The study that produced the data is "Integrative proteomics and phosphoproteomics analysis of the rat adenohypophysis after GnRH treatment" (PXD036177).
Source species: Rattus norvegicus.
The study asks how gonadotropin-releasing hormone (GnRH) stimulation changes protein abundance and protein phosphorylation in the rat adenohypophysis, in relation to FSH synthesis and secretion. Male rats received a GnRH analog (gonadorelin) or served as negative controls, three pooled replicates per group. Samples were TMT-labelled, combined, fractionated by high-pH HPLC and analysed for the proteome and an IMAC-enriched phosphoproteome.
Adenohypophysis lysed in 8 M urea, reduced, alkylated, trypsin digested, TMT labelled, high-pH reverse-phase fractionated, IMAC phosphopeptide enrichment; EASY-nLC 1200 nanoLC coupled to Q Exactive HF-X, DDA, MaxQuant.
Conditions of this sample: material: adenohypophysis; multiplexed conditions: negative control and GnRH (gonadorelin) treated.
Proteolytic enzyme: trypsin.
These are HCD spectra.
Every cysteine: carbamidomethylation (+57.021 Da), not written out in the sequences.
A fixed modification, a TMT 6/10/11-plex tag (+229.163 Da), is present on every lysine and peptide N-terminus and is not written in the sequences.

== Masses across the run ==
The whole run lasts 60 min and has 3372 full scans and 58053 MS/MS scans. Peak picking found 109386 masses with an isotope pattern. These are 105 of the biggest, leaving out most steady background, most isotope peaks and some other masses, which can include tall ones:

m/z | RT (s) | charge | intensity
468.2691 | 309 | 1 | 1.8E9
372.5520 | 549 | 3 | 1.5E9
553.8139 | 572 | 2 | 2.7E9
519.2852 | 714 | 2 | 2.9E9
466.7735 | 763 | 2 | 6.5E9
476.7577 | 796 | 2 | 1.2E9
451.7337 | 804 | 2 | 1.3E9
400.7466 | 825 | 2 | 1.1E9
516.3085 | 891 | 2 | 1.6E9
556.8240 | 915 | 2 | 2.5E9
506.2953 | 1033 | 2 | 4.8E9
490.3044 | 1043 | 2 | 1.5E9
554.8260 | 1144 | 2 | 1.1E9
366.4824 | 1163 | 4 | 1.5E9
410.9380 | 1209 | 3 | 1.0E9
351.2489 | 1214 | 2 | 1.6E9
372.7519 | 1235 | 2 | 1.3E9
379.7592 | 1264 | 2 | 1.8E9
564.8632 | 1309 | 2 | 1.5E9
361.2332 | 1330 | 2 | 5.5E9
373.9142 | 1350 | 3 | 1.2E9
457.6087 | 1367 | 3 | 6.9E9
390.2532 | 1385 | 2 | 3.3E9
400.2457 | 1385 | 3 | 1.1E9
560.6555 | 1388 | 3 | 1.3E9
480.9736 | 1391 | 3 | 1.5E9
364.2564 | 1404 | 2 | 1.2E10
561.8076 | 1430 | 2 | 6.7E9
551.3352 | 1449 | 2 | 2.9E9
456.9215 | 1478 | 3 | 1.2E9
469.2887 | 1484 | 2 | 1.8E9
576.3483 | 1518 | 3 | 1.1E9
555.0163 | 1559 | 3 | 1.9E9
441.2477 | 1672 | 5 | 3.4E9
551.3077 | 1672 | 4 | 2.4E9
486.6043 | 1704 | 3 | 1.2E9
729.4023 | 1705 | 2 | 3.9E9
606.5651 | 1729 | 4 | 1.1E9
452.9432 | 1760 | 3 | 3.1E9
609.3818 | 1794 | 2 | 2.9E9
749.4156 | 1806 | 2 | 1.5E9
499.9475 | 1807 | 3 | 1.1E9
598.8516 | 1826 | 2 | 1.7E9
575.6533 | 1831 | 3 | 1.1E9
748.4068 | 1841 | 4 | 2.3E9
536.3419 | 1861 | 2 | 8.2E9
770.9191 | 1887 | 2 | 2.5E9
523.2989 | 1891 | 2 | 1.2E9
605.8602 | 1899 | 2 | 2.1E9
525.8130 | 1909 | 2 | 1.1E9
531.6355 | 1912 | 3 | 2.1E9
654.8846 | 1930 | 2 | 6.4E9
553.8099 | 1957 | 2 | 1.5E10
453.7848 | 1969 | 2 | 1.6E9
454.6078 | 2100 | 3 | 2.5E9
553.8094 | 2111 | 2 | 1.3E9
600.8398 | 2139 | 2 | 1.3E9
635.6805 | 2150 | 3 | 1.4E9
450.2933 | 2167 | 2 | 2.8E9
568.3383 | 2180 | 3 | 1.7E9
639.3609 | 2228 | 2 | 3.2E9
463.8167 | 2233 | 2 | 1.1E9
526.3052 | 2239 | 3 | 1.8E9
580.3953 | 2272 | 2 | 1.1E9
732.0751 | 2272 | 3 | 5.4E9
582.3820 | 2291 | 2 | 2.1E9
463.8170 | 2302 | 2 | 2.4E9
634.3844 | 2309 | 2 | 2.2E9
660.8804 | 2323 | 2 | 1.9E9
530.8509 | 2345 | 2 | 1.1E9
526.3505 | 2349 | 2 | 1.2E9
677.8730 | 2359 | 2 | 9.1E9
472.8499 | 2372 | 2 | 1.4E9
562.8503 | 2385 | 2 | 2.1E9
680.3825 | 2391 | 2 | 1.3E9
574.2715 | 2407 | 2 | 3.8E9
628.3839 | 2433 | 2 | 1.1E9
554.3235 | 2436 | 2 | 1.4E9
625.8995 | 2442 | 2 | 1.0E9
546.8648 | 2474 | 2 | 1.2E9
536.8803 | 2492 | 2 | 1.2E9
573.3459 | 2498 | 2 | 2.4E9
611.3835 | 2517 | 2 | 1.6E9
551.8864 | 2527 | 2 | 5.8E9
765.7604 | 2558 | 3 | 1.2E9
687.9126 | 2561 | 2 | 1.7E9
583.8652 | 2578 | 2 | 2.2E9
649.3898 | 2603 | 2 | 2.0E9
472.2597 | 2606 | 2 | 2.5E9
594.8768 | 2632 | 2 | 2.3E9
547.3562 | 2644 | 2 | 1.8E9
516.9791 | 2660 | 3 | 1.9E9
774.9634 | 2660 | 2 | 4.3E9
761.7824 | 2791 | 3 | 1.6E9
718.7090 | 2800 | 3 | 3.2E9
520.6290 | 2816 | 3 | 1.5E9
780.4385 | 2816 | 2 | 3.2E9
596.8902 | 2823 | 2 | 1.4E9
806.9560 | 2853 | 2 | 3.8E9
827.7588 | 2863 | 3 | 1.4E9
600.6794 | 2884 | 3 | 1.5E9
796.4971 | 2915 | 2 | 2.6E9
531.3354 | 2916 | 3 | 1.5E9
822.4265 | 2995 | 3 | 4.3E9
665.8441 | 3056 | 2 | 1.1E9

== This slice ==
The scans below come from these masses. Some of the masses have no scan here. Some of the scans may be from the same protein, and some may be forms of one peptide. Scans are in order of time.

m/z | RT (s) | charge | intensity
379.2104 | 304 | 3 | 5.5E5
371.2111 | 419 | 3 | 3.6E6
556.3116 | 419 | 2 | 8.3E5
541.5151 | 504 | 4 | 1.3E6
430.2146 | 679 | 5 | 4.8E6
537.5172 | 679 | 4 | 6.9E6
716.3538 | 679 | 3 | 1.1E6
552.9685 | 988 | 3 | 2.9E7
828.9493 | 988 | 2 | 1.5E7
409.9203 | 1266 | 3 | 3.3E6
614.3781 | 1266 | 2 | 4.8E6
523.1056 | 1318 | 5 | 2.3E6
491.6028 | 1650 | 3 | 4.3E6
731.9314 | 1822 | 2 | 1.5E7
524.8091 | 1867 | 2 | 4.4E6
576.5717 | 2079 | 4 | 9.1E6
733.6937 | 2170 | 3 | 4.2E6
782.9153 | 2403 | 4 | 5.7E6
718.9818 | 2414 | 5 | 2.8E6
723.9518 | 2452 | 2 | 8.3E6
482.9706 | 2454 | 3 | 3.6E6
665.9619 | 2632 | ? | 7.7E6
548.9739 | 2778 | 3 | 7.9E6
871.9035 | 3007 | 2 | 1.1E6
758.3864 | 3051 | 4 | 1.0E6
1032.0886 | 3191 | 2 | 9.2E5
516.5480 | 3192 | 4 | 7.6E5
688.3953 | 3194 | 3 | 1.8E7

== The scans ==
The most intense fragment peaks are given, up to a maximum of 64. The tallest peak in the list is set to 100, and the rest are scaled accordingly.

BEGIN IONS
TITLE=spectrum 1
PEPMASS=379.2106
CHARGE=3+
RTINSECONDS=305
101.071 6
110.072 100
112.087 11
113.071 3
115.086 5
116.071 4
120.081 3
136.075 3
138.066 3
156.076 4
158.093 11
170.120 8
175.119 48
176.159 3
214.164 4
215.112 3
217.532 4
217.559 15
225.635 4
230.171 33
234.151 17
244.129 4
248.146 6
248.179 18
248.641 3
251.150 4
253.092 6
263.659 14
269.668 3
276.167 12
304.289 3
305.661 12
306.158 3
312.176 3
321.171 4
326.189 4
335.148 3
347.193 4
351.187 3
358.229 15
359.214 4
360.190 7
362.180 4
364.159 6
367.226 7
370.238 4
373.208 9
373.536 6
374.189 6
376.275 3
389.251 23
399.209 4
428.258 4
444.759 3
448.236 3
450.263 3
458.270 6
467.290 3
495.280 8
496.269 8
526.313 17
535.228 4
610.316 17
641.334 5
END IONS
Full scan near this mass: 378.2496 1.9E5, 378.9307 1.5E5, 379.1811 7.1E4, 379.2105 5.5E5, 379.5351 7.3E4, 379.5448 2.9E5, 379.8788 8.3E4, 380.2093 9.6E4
Peak identities: {"y1": 175.119, "y2": 276.167, "y3": 389.251, "y4": 526.313, "y4++": 263.659, "y5": 641.334, "y5++": 321.171, "b1": 358.229, "b2++": 248.146, "b3": 610.316, "b3++": 305.661, "b4++": 374.189, "y1-NH3": 158.093, "a2": 467.290, "precursor-H2O+++": 373.208, "precursor-NH3+++": 373.536, "int HL": 251.150, "int HD": 253.092, "imm(Q)": 101.071, "imm(H)": 110.072, "imm(R-NH3)": 112.087, "cleaved tag": 230.171}
ID: QHDHLTR, 0.99
Source protein: Histone deacetylase (Hdac5, A0A8I6G4R8)

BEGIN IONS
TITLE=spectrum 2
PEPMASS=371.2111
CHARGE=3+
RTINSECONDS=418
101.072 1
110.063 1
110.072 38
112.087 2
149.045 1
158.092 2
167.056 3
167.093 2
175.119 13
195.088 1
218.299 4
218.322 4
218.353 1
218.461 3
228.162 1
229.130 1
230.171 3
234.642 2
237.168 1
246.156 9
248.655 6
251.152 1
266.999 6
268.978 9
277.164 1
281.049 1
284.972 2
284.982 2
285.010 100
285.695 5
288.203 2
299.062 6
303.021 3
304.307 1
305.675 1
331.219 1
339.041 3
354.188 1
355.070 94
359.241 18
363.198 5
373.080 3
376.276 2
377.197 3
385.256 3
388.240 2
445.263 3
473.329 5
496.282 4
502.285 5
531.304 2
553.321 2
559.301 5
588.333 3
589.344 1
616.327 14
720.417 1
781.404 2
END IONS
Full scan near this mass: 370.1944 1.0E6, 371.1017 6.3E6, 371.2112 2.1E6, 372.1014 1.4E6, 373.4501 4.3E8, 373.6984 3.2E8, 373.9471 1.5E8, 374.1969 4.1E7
Peak identities: {"y1": 175.119, "y2": 246.156, "y3": 359.241, "y4++": 248.655, "y5": 553.321, "y5++": 277.164, "y6++": 305.675, "y9": 781.404, "b1": 331.219, "b2": 388.240, "b3": 445.263, "b4": 502.285, "b5": 559.301, "b6": 616.327, "b7++": 377.197, "y1-NH3": 158.092, "y2-NH3": 229.130, "y8-NH3++": 354.188, "a6": 588.333, "imm(H)": 110.072, "imm(R-NH3)": 112.087, "cleaved tag": 230.171}
ID: TGGGGGHLAR, 0.99
Source protein: Bromodomain PHD finger transcription factor (Bptf, A0A8I5ZVH2)

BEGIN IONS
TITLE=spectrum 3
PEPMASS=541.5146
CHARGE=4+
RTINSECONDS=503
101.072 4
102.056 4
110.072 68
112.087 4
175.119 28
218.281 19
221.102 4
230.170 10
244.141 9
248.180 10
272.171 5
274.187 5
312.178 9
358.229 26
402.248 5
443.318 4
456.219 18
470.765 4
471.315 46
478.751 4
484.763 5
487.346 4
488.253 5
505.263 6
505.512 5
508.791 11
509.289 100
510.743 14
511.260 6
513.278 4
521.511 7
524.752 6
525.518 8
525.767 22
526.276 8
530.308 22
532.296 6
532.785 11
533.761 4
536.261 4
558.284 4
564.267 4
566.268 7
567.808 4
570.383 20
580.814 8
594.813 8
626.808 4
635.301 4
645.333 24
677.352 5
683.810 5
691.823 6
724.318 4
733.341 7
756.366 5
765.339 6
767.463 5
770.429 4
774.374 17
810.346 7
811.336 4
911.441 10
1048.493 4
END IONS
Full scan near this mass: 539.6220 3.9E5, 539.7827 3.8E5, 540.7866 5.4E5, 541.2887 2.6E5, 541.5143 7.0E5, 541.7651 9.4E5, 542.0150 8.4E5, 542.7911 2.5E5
Peak identities: {"y1": 175.119, "y2": 274.187, "y3": 402.248, "y4": 530.308, "y5": 645.333, "y6": 774.374, "y7": 911.441, "y7++": 456.219, "y8": 1048.493, "y8++": 524.752, "b1": 358.229, "b2": 471.315, "b3": 570.383, "b6++": 484.763, "b7++": 558.284, "b8++": 626.808, "y4-NH3": 513.278, "y6-H2O": 756.366, "b5-CH4SO": 767.463, "a2": 443.318, "precursor-CH4SO++++": 525.518, "imm(Q)": 101.072, "imm(E)": 102.056, "imm(H)": 110.072, "imm(R-NH3)": 112.087, "cleaved tag": 230.170}
ID: QLVM[+15.9949]NHM[+15.9949]HHEDQQVR, 0.99
Source protein: V-type proton ATPase subunit H (Atp6v1h, A0A8I6ACJ2)

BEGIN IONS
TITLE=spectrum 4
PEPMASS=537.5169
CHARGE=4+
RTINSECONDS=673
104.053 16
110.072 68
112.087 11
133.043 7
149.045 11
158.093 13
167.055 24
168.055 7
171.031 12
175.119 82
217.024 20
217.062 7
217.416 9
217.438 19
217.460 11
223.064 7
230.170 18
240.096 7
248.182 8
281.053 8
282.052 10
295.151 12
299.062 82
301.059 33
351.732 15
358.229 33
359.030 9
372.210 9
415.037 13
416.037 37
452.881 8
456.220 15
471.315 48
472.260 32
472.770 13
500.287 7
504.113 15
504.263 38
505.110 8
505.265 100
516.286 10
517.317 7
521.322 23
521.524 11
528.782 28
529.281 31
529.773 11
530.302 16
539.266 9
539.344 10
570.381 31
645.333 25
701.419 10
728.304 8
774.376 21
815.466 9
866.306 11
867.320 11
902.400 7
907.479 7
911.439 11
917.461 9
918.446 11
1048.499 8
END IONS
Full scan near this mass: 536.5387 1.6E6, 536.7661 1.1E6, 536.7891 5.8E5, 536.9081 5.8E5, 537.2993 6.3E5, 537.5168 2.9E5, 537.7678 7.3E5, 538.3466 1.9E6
Against scan 3, this peptide measures about 15.99 Da lighter. Recurring here: that scan's b3, y1, y4, y5, y6, y7, y7++ and y8.
Peak identities: {"y1": 175.119, "y4": 530.302, "y5": 645.333, "y6": 774.376, "y7": 911.439, "y7++": 456.220, "y8": 1048.499, "b1": 358.229, "b2": 471.315, "b3": 570.381, "b4": 701.419, "b5": 815.466, "y1-NH3": 158.093, "imm(M)": 104.053, "imm(H)": 110.072, "imm(R-NH3)": 112.087, "cleaved tag": 230.170}
ID: QLVMNHM[+15.9949]HHEDQQVR, 0.98
Source protein: V-type proton ATPase subunit H (Atp6v1h, A0A8I6ACJ2)

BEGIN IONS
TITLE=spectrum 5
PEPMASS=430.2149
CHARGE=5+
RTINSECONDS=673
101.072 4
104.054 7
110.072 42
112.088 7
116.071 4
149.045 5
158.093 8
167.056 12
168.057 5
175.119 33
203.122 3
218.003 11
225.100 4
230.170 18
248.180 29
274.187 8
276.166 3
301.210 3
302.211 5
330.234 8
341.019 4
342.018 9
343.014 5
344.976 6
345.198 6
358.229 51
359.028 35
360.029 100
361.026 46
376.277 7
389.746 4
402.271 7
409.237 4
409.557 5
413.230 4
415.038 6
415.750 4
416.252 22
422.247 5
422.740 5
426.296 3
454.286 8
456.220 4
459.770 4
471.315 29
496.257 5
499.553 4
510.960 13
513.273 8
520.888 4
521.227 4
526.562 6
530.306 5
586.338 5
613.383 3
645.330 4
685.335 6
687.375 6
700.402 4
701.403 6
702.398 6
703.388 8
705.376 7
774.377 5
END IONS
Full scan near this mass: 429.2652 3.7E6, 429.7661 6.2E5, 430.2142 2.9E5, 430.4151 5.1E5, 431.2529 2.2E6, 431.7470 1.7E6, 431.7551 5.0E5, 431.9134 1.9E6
Same neutral mass as scan 4, at another charge and at about the same time. A modification may sit on another residue here, which would move the fragments between the two sites. Shared peaks include that scan's b1, b2, y1, y4, y5, y6 and y7++.
Peak identities: {"y1": 175.119, "y2": 274.187, "y4": 530.306, "y5": 645.330, "y6": 774.377, "y7++": 456.220, "y12+++": 526.562, "b1": 358.229, "b2": 471.315, "y1-NH3": 158.093, "y4-NH3": 513.273, "b2-NH3": 454.286, "a1": 330.234, "imm(Q)": 101.072, "imm(M)": 104.054, "imm(H)": 110.072, "imm(R-NH3)": 112.088, "cleaved tag": 230.170}
ID: QLVM[+15.9949]NHMHHEDQQVR, 0.50; QLVMNHM[+15.9949]HHEDQQVR, 0.45
Source protein: V-type proton ATPase subunit H (Atp6v1h, A0A8I6ACJ2)

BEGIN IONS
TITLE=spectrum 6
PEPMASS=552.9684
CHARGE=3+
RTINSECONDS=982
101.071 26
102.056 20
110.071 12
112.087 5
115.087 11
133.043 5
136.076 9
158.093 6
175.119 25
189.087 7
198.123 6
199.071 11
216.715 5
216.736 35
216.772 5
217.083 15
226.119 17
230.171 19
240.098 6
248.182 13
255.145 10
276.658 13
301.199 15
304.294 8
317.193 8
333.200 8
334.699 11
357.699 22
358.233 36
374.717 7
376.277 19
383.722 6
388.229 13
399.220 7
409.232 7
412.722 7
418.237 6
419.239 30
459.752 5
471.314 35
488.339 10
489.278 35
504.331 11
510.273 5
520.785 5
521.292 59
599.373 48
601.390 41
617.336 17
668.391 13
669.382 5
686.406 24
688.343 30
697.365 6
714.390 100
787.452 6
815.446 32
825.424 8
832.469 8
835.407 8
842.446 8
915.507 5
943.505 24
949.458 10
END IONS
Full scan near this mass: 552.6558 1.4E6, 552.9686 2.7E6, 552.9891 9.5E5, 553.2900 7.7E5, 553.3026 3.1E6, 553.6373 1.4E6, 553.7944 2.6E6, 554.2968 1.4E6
Peak identities: {"y1": 175.119, "y3": 317.193, "y4": 388.229, "y5": 489.278, "y6": 617.336, "y7": 714.390, "y7++": 357.699, "y8": 842.446, "b1": 358.233, "b2": 471.314, "b3": 599.373, "b4": 686.406, "b5": 815.446, "b6": 943.505, "y1-NH3": 158.093, "y7-NH3": 697.365, "y8-NH3": 825.424, "y8-H2O++": 412.722, "b4-H2O": 668.391, "b4-NH3": 669.382, "a5": 787.452, "a6": 915.507, "int SE-CO": 189.087, "int QP-CO": 198.123, "int SE-H2O": 199.071, "int SE": 217.083, "int QP": 226.119, "imm(Q)": 101.071, "imm(E)": 102.056, "imm(R-NH3)": 112.087, "cleaved tag": 230.171}
ID: QLQSEQPQTAAAR, 0.99
Source protein: V-type proton ATPase subunit H (Atp6v1h, A0A8I6ACJ2)

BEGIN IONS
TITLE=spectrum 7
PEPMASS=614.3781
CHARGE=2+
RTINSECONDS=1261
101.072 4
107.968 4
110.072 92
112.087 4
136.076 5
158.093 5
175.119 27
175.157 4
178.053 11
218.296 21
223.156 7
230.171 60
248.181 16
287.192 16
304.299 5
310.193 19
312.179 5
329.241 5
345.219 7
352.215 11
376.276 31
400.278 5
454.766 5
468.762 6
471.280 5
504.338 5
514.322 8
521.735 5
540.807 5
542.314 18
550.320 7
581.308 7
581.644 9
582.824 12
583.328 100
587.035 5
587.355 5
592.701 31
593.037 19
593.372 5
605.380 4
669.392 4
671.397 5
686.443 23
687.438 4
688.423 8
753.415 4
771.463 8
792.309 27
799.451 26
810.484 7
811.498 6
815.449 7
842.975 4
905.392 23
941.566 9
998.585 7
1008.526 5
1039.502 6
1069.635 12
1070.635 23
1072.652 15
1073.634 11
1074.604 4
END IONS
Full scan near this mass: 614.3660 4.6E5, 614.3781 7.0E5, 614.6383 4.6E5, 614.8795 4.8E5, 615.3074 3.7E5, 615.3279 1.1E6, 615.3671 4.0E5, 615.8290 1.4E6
Peak identities: {"y1": 376.276, "y4": 686.443, "y7": 941.566, "b1": 287.192, "b3": 471.280, "b4": 542.314, "b6": 753.415, "a4": 514.322, "precursor-H2O++": 605.380, "cleaved tag": 230.171}
ID: GPSAPNVK, 0.90
Source protein: Ubiquitin carboxyl-terminal hydrolase 15 (Usp15, Q9R085)

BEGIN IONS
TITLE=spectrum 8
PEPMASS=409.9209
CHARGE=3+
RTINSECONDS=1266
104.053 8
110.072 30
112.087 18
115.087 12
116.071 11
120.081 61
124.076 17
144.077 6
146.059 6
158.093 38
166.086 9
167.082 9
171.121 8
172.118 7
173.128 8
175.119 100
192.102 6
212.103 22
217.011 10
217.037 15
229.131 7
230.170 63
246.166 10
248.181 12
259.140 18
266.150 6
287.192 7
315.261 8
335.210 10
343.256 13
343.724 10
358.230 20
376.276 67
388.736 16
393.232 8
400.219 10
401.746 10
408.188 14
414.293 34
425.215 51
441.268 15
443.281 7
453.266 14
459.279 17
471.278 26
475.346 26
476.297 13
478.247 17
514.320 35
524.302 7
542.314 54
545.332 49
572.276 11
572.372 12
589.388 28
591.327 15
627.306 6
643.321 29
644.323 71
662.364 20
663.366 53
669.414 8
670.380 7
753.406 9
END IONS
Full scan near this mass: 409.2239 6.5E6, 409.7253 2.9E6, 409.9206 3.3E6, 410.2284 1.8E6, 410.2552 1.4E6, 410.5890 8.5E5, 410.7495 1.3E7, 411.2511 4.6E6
Same neutral mass as scan 7, in a different charge state and at about the same time. Shared peaks include that scan's b1, b3, b4, b6 and y1.
Peak identities: {"y1": 376.276, "y2": 475.346, "y3": 589.388, "y4++": 343.724, "b1": 287.192, "b3": 471.278, "b4": 542.314, "b6": 753.406, "y4-NH3": 669.414, "y4-NH3++": 335.210, "b3-H2O": 453.266, "b4-H2O": 524.302, "a3": 443.281, "a4": 514.320, "cleaved tag": 230.170}
ID: GPSAPNVK, 0.99
Source protein: Ubiquitin carboxyl-terminal hydrolase 15 (Usp15, Q9R085)

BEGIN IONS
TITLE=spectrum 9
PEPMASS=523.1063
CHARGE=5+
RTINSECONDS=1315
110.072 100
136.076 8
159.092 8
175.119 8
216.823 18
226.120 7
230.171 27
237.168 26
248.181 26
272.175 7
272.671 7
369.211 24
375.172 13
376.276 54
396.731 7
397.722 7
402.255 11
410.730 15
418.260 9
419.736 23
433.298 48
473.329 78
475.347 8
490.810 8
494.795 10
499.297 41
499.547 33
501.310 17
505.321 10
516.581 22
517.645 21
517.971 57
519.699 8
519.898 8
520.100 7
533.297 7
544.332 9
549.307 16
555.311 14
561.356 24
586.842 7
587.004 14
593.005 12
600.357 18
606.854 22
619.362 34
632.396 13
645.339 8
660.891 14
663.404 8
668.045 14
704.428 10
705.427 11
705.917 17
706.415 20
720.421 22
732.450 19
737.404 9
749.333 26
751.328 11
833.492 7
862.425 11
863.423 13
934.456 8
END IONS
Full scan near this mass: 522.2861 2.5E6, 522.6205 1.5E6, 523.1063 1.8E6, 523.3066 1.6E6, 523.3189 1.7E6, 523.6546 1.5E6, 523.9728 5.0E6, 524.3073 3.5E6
Peak identities: {"y1": 376.276, "y2": 473.329, "y2++": 237.168, "y8++": 586.842, "b3++": 402.255, "b5++": 501.310, "b8++": 606.854, "b9++": 663.404, "b10++": 720.421, "b12+++": 555.311, "b13+++": 593.005, "b15+++": 668.045, "precursor-NH3^5": 519.699, "imm(H)": 110.072, "cleaved tag": 230.171, "precursor-NH3^5 13C": 519.898, "precursor-NH3^5 13C2": 520.100}
ID: SKEPTPGGLNHSLPQHPK, 0.99
Source protein: Histone deacetylase (Hdac5, A0A8I6G4R8)
Probable second peptide in the scan: QIEHTLNEK/3 at m/z 523.97, with y2 505.321, b3 600.357, y3 619.362, y4 732.450, y5 833.492

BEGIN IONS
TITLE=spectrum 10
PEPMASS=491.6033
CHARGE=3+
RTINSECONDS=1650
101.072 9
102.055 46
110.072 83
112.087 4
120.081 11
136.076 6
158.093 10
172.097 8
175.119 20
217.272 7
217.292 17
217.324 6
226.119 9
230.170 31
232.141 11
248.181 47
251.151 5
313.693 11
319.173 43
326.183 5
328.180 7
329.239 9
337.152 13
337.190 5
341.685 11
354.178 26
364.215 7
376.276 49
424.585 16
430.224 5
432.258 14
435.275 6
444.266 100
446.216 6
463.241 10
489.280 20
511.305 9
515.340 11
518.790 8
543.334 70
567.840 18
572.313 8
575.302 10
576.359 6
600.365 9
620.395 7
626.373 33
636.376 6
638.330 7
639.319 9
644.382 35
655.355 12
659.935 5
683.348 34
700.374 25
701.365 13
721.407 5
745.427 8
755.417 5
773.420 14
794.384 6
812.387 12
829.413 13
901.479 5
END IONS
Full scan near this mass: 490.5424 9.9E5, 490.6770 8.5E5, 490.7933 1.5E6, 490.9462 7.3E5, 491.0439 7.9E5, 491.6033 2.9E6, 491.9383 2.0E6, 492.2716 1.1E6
Peak identities: {"y1": 175.119, "y2": 232.141, "y3": 319.173, "y4": 432.258, "y5": 489.280, "y6": 572.313, "y7": 700.374, "y8": 829.413, "b1": 329.239, "b2": 444.266, "b3": 543.334, "b4": 644.382, "b5": 773.420, "b6": 901.479, "y1-NH3": 158.093, "y7-NH3": 683.348, "y7-H2O++": 341.685, "y8-NH3": 812.387, "b4-H2O": 626.373, "b5-H2O": 755.417, "a3": 515.340, "a5": 745.427, "imm(Q)": 101.072, "imm(E)": 102.055, "imm(R-NH3)": 112.087, "cleaved tag": 230.170}
ID: VDVTEQT[-18.0106]GLSGR, 0.90
Source protein: Thioredoxin-related transmembrane protein 1 (Tmx1, A0A8I6A1Z5)

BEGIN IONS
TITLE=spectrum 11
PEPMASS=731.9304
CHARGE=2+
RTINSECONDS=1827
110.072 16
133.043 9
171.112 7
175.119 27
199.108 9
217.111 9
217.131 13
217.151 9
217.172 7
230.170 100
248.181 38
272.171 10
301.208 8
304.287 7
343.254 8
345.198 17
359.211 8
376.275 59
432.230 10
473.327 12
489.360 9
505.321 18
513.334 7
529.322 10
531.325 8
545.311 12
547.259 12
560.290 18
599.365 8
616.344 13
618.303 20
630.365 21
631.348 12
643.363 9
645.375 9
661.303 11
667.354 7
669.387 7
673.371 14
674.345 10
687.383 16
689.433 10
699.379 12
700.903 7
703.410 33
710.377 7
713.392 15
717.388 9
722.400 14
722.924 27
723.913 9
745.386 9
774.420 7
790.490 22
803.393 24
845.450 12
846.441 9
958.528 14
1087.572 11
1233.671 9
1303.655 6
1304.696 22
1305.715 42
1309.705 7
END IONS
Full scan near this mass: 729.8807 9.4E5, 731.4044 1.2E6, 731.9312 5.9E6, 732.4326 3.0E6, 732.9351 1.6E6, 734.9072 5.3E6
Peak identities: {"y1": 376.275, "y2": 505.321, "y4": 689.433, "y5": 790.490, "b1": 345.198, "b2": 432.230, "b3": 560.290, "b4": 673.371, "b5": 774.420, "b6": 845.450, "b7": 958.528, "b8": 1087.572, "a4": 645.375, "precursor-H2O++": 722.924, "cleaved tag": 230.170}
ID: DSQITAIEK, 0.99
Source protein: RNA polymerase II-associated factor 1 homolog (Paf1, Q4V886)

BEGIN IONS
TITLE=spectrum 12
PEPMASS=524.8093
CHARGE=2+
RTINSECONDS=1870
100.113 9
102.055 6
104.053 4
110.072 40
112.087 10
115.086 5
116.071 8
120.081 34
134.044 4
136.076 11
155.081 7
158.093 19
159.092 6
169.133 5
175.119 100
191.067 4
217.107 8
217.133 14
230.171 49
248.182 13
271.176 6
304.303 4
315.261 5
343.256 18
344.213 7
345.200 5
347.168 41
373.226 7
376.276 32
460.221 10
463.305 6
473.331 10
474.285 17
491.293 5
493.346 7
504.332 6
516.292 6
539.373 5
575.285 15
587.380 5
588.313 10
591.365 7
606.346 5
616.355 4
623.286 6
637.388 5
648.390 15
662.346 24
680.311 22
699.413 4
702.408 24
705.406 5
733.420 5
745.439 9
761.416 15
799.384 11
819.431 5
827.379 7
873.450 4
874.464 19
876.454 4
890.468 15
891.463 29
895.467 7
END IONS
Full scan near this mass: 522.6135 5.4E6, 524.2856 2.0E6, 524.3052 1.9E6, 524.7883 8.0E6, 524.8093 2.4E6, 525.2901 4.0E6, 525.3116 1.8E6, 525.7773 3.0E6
Peak identities: {"y1": 175.119, "y6": 705.406, "b1": 344.213, "b4": 662.346, "b5": 761.416, "y1-NH3": 158.093, "y2-NH3": 271.176, "a5": 733.420, "precursor-NH3++": 516.292, "imm(R-NH3)": 112.087, "imm(F)": 120.081, "cleaved tag": 230.171}
ID: NFGNVLR, 0.90
Source protein: Bromodomain PHD finger transcription factor (Bptf, A0A8I5ZVH2)

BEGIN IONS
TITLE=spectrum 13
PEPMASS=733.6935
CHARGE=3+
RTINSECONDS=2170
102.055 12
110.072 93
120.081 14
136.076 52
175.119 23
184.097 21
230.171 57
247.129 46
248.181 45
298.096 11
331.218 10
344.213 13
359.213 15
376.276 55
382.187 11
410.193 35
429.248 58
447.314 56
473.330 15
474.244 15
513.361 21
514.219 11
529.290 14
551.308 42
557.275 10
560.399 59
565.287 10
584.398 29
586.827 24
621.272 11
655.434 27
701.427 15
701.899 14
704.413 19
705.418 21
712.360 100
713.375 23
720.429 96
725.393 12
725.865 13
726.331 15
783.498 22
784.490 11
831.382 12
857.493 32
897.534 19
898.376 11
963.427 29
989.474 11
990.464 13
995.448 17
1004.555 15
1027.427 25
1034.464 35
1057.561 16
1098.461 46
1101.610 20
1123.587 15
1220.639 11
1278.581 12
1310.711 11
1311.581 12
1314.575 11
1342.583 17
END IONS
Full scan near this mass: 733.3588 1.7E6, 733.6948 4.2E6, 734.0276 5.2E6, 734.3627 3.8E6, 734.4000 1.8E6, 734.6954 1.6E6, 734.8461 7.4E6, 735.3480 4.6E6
Peak identities: {"y1": 376.276, "y2": 447.314, "y3": 560.399, "y4": 720.429, "y5": 857.493, "y5++": 429.248, "y6": 1004.555, "y7": 1101.610, "y7++": 551.308, "y8++": 586.827, "b1": 359.213, "b3": 621.272, "b5": 898.376, "b6": 1027.427, "b7": 1098.461, "b9": 1342.583, "b3-CH4SO": 557.275, "b6-CH4SO": 963.427, "b7-CH4SO": 1034.464, "b9-CH4SO": 1278.581, "a1": 331.218, "precursor-CH4SO+++": 712.360, "int HC": 298.096, "int PFH": 382.187, "imm(E)": 102.055, "imm(H)": 110.072, "imm(F)": 120.081, "imm(Y)": 136.076, "cleaved tag": 230.171}
ID: EM[+15.9949]DNYEAPFHCLAK, 0.98
Source protein: Intraflagellar transport 27 (Ift27, A0A8I5ZYK4)

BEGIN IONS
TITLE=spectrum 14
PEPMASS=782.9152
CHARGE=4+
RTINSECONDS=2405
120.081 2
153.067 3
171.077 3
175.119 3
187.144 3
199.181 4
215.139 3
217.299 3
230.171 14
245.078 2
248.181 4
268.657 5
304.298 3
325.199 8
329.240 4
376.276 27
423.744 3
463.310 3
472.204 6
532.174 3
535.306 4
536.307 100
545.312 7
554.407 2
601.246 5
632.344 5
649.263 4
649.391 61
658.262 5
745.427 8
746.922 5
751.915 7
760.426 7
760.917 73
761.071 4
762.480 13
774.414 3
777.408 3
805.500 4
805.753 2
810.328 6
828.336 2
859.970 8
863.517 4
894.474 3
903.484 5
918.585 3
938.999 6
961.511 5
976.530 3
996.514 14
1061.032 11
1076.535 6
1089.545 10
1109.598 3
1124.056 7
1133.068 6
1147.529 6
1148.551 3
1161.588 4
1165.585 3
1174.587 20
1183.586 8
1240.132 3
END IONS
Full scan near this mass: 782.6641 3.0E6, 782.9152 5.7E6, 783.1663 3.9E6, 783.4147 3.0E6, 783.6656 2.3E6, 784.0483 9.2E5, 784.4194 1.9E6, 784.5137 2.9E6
Peak identities: {"y1": 376.276, "y2": 536.307, "y2++": 268.657, "y3": 649.391, "y3++": 325.199, "y4": 762.480, "y5": 863.517, "b1": 329.240, "b3": 545.312, "b4": 632.344, "b5": 745.427, "b7": 961.511, "b8": 1076.535, "b10++": 760.917, "b12++": 859.970, "b13++": 903.484, "b14++": 938.999, "b15++": 996.514, "b16++": 1061.032, "b17++": 1089.545, "b18++": 1133.068, "b19++": 1183.586, "b20++": 1240.132, "y5-NH3++": 423.744, "b10-H2O++": 751.915, "b13-H2O++": 894.474, "b18-H2O++": 1124.056, "b19-H2O++": 1174.587, "int LT-CO": 187.144, "int LT": 215.139, "int DE": 245.078, "int PTSAD": 472.204, "int PTSADE": 601.246, "cleaved tag": 230.171}
ID: VTDSLTDDSKPTSADEGSTLICK selected as M+1, 0.99
Source protein: Bromodomain PHD finger transcription factor (Bptf, A0A8I5ZVH2)

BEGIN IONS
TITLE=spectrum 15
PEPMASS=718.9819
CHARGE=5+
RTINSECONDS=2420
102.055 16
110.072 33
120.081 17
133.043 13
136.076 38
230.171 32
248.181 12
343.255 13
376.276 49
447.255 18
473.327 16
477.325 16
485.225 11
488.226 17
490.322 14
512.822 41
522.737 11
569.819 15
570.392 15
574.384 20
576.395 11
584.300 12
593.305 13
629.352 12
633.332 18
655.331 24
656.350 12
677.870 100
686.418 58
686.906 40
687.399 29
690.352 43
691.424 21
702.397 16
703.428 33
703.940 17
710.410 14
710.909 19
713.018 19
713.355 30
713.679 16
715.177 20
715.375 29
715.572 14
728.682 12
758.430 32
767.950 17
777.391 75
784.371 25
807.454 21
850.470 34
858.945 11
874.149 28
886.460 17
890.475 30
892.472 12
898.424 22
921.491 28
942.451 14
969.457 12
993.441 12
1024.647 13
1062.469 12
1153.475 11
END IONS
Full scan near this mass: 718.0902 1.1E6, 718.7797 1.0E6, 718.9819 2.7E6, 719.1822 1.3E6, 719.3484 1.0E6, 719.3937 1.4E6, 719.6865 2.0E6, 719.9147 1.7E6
Peak identities: {"y1": 376.276, "y2": 473.327, "y8++": 703.428, "y9++": 767.950, "y14+++": 807.454, "y15+++": 850.470, "y16+++": 874.149, "b3": 655.331, "b4": 784.371, "b5": 898.424, "b6": 969.457, "b14+++": 728.682, "precursor-NH3^5": 715.177, "imm(E)": 102.055, "imm(H)": 110.072, "imm(F)": 120.081, "imm(Y)": 136.076, "cleaved tag": 230.171, "precursor-NH3^5 13C": 715.375, "precursor-NH3^5 13C2": 715.572}
ID: YFDENAAEDFEKHESVEYKPPK selected as M+2, 0.99
Source protein: Ubiquitin carboxyl-terminal hydrolase 15 (Usp15, Q9R085)

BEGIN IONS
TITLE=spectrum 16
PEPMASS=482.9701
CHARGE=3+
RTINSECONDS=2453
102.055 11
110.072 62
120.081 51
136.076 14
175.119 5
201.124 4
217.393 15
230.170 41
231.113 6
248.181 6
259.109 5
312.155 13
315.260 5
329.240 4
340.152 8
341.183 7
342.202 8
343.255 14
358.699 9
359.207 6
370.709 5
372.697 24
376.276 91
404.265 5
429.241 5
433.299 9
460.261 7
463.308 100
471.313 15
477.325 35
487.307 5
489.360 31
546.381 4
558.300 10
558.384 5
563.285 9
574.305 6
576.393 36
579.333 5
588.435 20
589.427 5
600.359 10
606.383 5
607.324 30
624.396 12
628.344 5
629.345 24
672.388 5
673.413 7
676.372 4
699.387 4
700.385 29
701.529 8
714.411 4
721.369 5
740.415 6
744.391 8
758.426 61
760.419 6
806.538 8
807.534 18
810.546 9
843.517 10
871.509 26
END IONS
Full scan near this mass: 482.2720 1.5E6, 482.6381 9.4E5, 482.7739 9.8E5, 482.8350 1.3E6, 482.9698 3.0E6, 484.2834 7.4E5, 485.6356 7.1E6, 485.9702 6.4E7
Peak identities: {"y1": 376.276, "y2": 463.308, "y3": 576.393, "b1": 343.255, "b2": 471.313, "b3": 600.359, "b5": 758.426, "b6": 871.509, "y3-H2O": 558.384, "b5-H2O": 740.415, "a1": 315.260, "a6": 843.517, "imm(E)": 102.055, "cleaved tag": 230.170}
ID: LQETGLLSK, 0.99
Source protein: Histone deacetylase (Hdac5, A0A8I6G4R8)

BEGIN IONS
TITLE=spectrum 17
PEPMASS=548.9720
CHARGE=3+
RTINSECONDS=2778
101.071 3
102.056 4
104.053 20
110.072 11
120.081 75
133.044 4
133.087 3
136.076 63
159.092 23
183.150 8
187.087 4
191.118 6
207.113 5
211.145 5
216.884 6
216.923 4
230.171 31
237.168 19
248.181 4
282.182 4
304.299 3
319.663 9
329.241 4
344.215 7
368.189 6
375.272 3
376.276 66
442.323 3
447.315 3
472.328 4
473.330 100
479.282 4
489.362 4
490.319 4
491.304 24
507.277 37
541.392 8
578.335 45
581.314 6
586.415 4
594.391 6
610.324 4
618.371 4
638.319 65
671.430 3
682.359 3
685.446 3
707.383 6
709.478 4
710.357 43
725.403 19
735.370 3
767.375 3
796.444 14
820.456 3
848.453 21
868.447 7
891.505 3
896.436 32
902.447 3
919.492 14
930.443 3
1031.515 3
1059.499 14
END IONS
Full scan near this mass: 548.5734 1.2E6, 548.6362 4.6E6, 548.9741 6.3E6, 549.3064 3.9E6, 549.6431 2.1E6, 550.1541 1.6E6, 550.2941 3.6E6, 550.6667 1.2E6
Peak identities: {"y1": 376.276, "y2": 491.304, "y3": 578.335, "y4": 725.403, "y5": 796.444, "b1": 344.215, "b2": 507.277, "b3": 638.319, "b4": 735.370, "b5": 848.453, "b6": 919.492, "a2": 479.282, "a3": 610.324, "a5": 820.456, "int PL-CO": 183.150, "int PL": 211.145, "int PLA": 282.182, "imm(M)": 104.053, "imm(F)": 120.081, "imm(Y)": 136.076, "cleaved tag": 230.171}
ID: NYMPLAFSDK selected as M+1, 0.90
Probable second peptide in the scan: TSYEWYIPK/3 at m/z 548.97, with y2 473.330, b3 581.314, y3 586.415, b4 710.357, b5 896.436, b6 1059.499

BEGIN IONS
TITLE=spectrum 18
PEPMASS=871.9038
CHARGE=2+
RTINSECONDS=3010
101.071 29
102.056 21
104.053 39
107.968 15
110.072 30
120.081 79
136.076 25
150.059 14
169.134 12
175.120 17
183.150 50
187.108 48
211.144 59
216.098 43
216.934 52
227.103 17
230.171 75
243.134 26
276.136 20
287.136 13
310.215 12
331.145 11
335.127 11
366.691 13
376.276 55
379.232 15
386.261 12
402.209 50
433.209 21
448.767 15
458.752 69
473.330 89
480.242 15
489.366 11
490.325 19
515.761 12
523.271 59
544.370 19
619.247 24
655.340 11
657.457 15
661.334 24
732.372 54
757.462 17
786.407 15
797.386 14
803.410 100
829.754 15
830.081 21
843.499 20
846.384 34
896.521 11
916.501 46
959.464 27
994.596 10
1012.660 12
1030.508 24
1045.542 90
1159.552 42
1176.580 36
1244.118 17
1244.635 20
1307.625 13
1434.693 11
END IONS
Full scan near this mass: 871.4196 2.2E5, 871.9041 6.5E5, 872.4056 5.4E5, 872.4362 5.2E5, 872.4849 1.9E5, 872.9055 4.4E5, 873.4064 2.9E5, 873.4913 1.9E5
Peak identities: {"y1": 150.059, "b5": 661.334, "b6": 732.372, "b7": 803.410, "b8": 916.501, "b9": 1045.542, "b10": 1176.580, "b11": 1307.625, "y3-H2O": 331.145, "int SGA": 216.098, "int SQA": 287.136, "imm(Q)": 101.071, "imm(E)": 102.056, "imm(M)": 104.053, "cleaved tag": 230.171}
ID: DTSGAAALEMMSQAM, 0.99
Source protein: RNA polymerase II-associated factor 1 homolog (Paf1, Q4V886)

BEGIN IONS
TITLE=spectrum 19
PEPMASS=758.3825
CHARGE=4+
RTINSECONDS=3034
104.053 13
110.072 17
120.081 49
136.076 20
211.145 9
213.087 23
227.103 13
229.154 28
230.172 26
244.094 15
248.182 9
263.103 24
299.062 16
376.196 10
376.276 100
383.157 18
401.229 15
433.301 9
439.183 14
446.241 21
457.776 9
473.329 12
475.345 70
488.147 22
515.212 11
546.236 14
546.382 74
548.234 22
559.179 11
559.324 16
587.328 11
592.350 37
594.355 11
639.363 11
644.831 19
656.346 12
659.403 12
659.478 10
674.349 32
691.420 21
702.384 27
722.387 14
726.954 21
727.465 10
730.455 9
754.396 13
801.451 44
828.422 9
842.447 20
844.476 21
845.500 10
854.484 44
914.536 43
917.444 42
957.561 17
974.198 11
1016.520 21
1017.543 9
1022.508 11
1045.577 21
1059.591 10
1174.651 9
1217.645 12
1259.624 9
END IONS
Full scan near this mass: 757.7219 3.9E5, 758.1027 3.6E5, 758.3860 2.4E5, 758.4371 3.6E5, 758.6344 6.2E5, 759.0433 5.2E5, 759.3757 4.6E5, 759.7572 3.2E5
Peak identities: {"y1": 376.276, "y2": 475.345, "y3": 546.382, "y9": 1217.645, "b4": 702.384, "b5": 801.451, "b6": 914.536, "b7": 1045.577, "int PDPE": 439.183, "int PDCD": 488.147, "int PDCDA": 559.179, "imm(M)": 104.053, "cleaved tag": 230.172}
ID: NLMNVLMNESPDPEPDCDALAVK, 0.90
Source protein: Trafficking protein particle complex subunit 11 (Trappc11, D3ZHI8)

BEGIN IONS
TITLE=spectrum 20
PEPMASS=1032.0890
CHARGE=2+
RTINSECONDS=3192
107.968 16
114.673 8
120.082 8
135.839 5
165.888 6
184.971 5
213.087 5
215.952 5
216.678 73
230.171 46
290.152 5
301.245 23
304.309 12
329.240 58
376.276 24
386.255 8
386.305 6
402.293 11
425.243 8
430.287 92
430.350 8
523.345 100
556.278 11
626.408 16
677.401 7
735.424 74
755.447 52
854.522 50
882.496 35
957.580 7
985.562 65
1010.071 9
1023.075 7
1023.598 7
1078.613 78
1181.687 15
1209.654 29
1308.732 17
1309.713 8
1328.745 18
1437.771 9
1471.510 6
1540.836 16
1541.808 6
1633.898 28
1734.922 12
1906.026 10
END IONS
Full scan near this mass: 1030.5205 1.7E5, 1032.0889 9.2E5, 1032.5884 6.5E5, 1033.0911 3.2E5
Peak identities: {"y1": 376.276, "y2": 523.345, "y4": 735.424, "y5": 882.496, "y7": 1078.613, "y8": 1209.654, "y9": 1308.732, "y10": 1437.771, "y12": 1633.898, "y13": 1734.922, "b1": 329.240, "b2": 430.287, "b4": 626.408, "b5": 755.447, "b6": 854.522, "b7": 985.562, "b9": 1181.687, "b10": 1328.745, "b12": 1540.836, "a1": 301.245, "a2": 402.293, "precursor-H2O++": 1023.075, "int PD": 213.087, "int PVEV": 425.243, "int PVEVM": 556.278, "imm(F)": 120.082, "cleaved tag": 230.171}
ID: VTPVEVMPVFPDFK, 0.99
Source protein: RNA polymerase II-associated factor 1 homolog (Paf1, Q4V886)

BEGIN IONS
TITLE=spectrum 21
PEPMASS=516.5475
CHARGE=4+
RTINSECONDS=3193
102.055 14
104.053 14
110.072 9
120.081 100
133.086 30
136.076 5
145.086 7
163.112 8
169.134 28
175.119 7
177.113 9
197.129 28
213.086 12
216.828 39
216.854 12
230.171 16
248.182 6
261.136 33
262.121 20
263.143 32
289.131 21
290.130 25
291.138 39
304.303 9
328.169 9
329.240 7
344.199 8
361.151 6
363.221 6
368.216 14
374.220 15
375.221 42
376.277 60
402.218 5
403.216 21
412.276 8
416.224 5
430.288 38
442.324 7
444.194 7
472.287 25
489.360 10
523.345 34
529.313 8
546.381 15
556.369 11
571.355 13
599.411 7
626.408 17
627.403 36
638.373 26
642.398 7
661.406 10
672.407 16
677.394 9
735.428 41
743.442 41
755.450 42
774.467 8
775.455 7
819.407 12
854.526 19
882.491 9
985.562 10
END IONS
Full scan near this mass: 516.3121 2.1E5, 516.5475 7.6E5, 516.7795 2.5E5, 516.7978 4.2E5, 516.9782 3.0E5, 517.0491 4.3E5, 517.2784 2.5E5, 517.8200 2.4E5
The same neutral mass as scan 20, in a different charge state and at about the same time. Recurring here: scan 20's b4, b5, b6, b7, y1, y2, y4 and y5.
Peak identities: {"y1": 376.277, "y2": 523.345, "y3": 638.373, "y4": 735.428, "y4++": 368.216, "y5": 882.491, "b1": 329.240, "b2": 430.288, "b4": 626.408, "b5": 755.450, "b6": 854.526, "b7": 985.562, "b2-H2O": 412.276, "int VMP": 328.169, "int PVF": 344.199, "imm(E)": 102.055, "imm(M)": 104.053, "imm(F)": 120.081, "cleaved tag": 230.171}
ID: VTPVEVMPVFPDFK, 0.99
Source protein: RNA polymerase II-associated factor 1 homolog (Paf1, Q4V886)
Probable second peptide in the scan: VINAFNDGLK/3 at m/z 516.98, with b2 442.324, y2 489.360, y3 546.381, b3 556.369, b4 627.403, y4 661.406, y5 775.455

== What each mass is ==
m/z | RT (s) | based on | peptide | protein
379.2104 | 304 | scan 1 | QHDHLTR | Hdac5
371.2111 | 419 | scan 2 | TGGGGGHLAR | Bptf
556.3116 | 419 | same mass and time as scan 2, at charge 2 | TGGGGGHLAR | Bptf
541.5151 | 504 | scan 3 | QLVM[+15.9949]NHM[+15.9949]HHEDQQVR | Atp6v1h
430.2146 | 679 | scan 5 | QLVM[+15.9949]NHMHHEDQQVR (site uncertain) | Atp6v1h
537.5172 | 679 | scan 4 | QLVMNHM[+15.9949]HHEDQQVR | Atp6v1h
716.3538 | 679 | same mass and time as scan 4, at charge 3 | QLVMNHM[+15.9949]HHEDQQVR | Atp6v1h
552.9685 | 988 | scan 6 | QLQSEQPQTAAAR | Atp6v1h
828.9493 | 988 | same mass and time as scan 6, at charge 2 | QLQSEQPQTAAAR | Atp6v1h
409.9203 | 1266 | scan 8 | GPSAPNVK | Usp15
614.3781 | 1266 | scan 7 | GPSAPNVK | Usp15
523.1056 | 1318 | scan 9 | SKEPTPGGLNHSLPQHPK | Hdac5
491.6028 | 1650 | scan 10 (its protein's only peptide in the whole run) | VDVTEQT[-18.0106]GLSGR | Tmx1 (rests on one peptide)
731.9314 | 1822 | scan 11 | DSQITAIEK | Paf1
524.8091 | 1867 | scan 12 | NFGNVLR | Bptf
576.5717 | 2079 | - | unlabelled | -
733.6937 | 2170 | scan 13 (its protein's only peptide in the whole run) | EM[+15.9949]DNYEAPFHCLAK | Ift27 (rests on one peptide)
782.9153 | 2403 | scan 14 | VTDSLTDDSKPTSADEGSTLICK selected as M+1 | Bptf
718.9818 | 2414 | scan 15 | YFDENAAEDFEKHESVEYKPPK selected as M+2 | Usp15
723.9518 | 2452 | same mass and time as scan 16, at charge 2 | LQETGLLSK | Hdac5
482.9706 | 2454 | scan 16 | LQETGLLSK | Hdac5
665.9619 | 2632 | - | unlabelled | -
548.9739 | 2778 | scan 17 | NYMPLAFSDK selected as M+1 | -
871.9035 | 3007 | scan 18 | DTSGAAALEMMSQAM | Paf1
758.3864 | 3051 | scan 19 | NLMNVLMNESPDPEPDCDALAVK | Trappc11
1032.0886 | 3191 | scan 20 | VTPVEVMPVFPDFK | Paf1
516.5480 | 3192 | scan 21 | VTPVEVMPVFPDFK | Paf1
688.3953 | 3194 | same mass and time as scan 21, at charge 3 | VTPVEVMPVFPDFK | Paf1

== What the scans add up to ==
- Scans 1, 9 and 16: 3 peptides of Histone deacetylase (Hdac5, A0A8I6G4R8). These scans cover residues 102-108, 187-204 and 710-718 of its 1114 residues.
- Scans 2, 12 and 14: 3 peptides of Bromodomain PHD finger transcription factor (Bptf, A0A8I5ZVH2). These scans cover residues 112-121, 265-271 and 1348-1370 of its 3111 residues.
- Scans 3, 4, 5 and 6: 2 peptides of V-type proton ATPase subunit H (Atp6v1h, A0A8I6ACJ2). These scans cover residues 417-431 and 472-484 of its 485 residues.
- Scans 7, 8 and 15: 2 peptides of Ubiquitin carboxyl-terminal hydrolase 15 (Usp15, Q9R085). These scans cover residues 223-230 and 732-753 of its 952 residues.
- Scans 11, 18, 20 and 21: 3 peptides of RNA polymerase II-associated factor 1 homolog (Paf1, Q4V886). These scans cover residues 173-181, 199-212 and 231-245 of its 535 residues.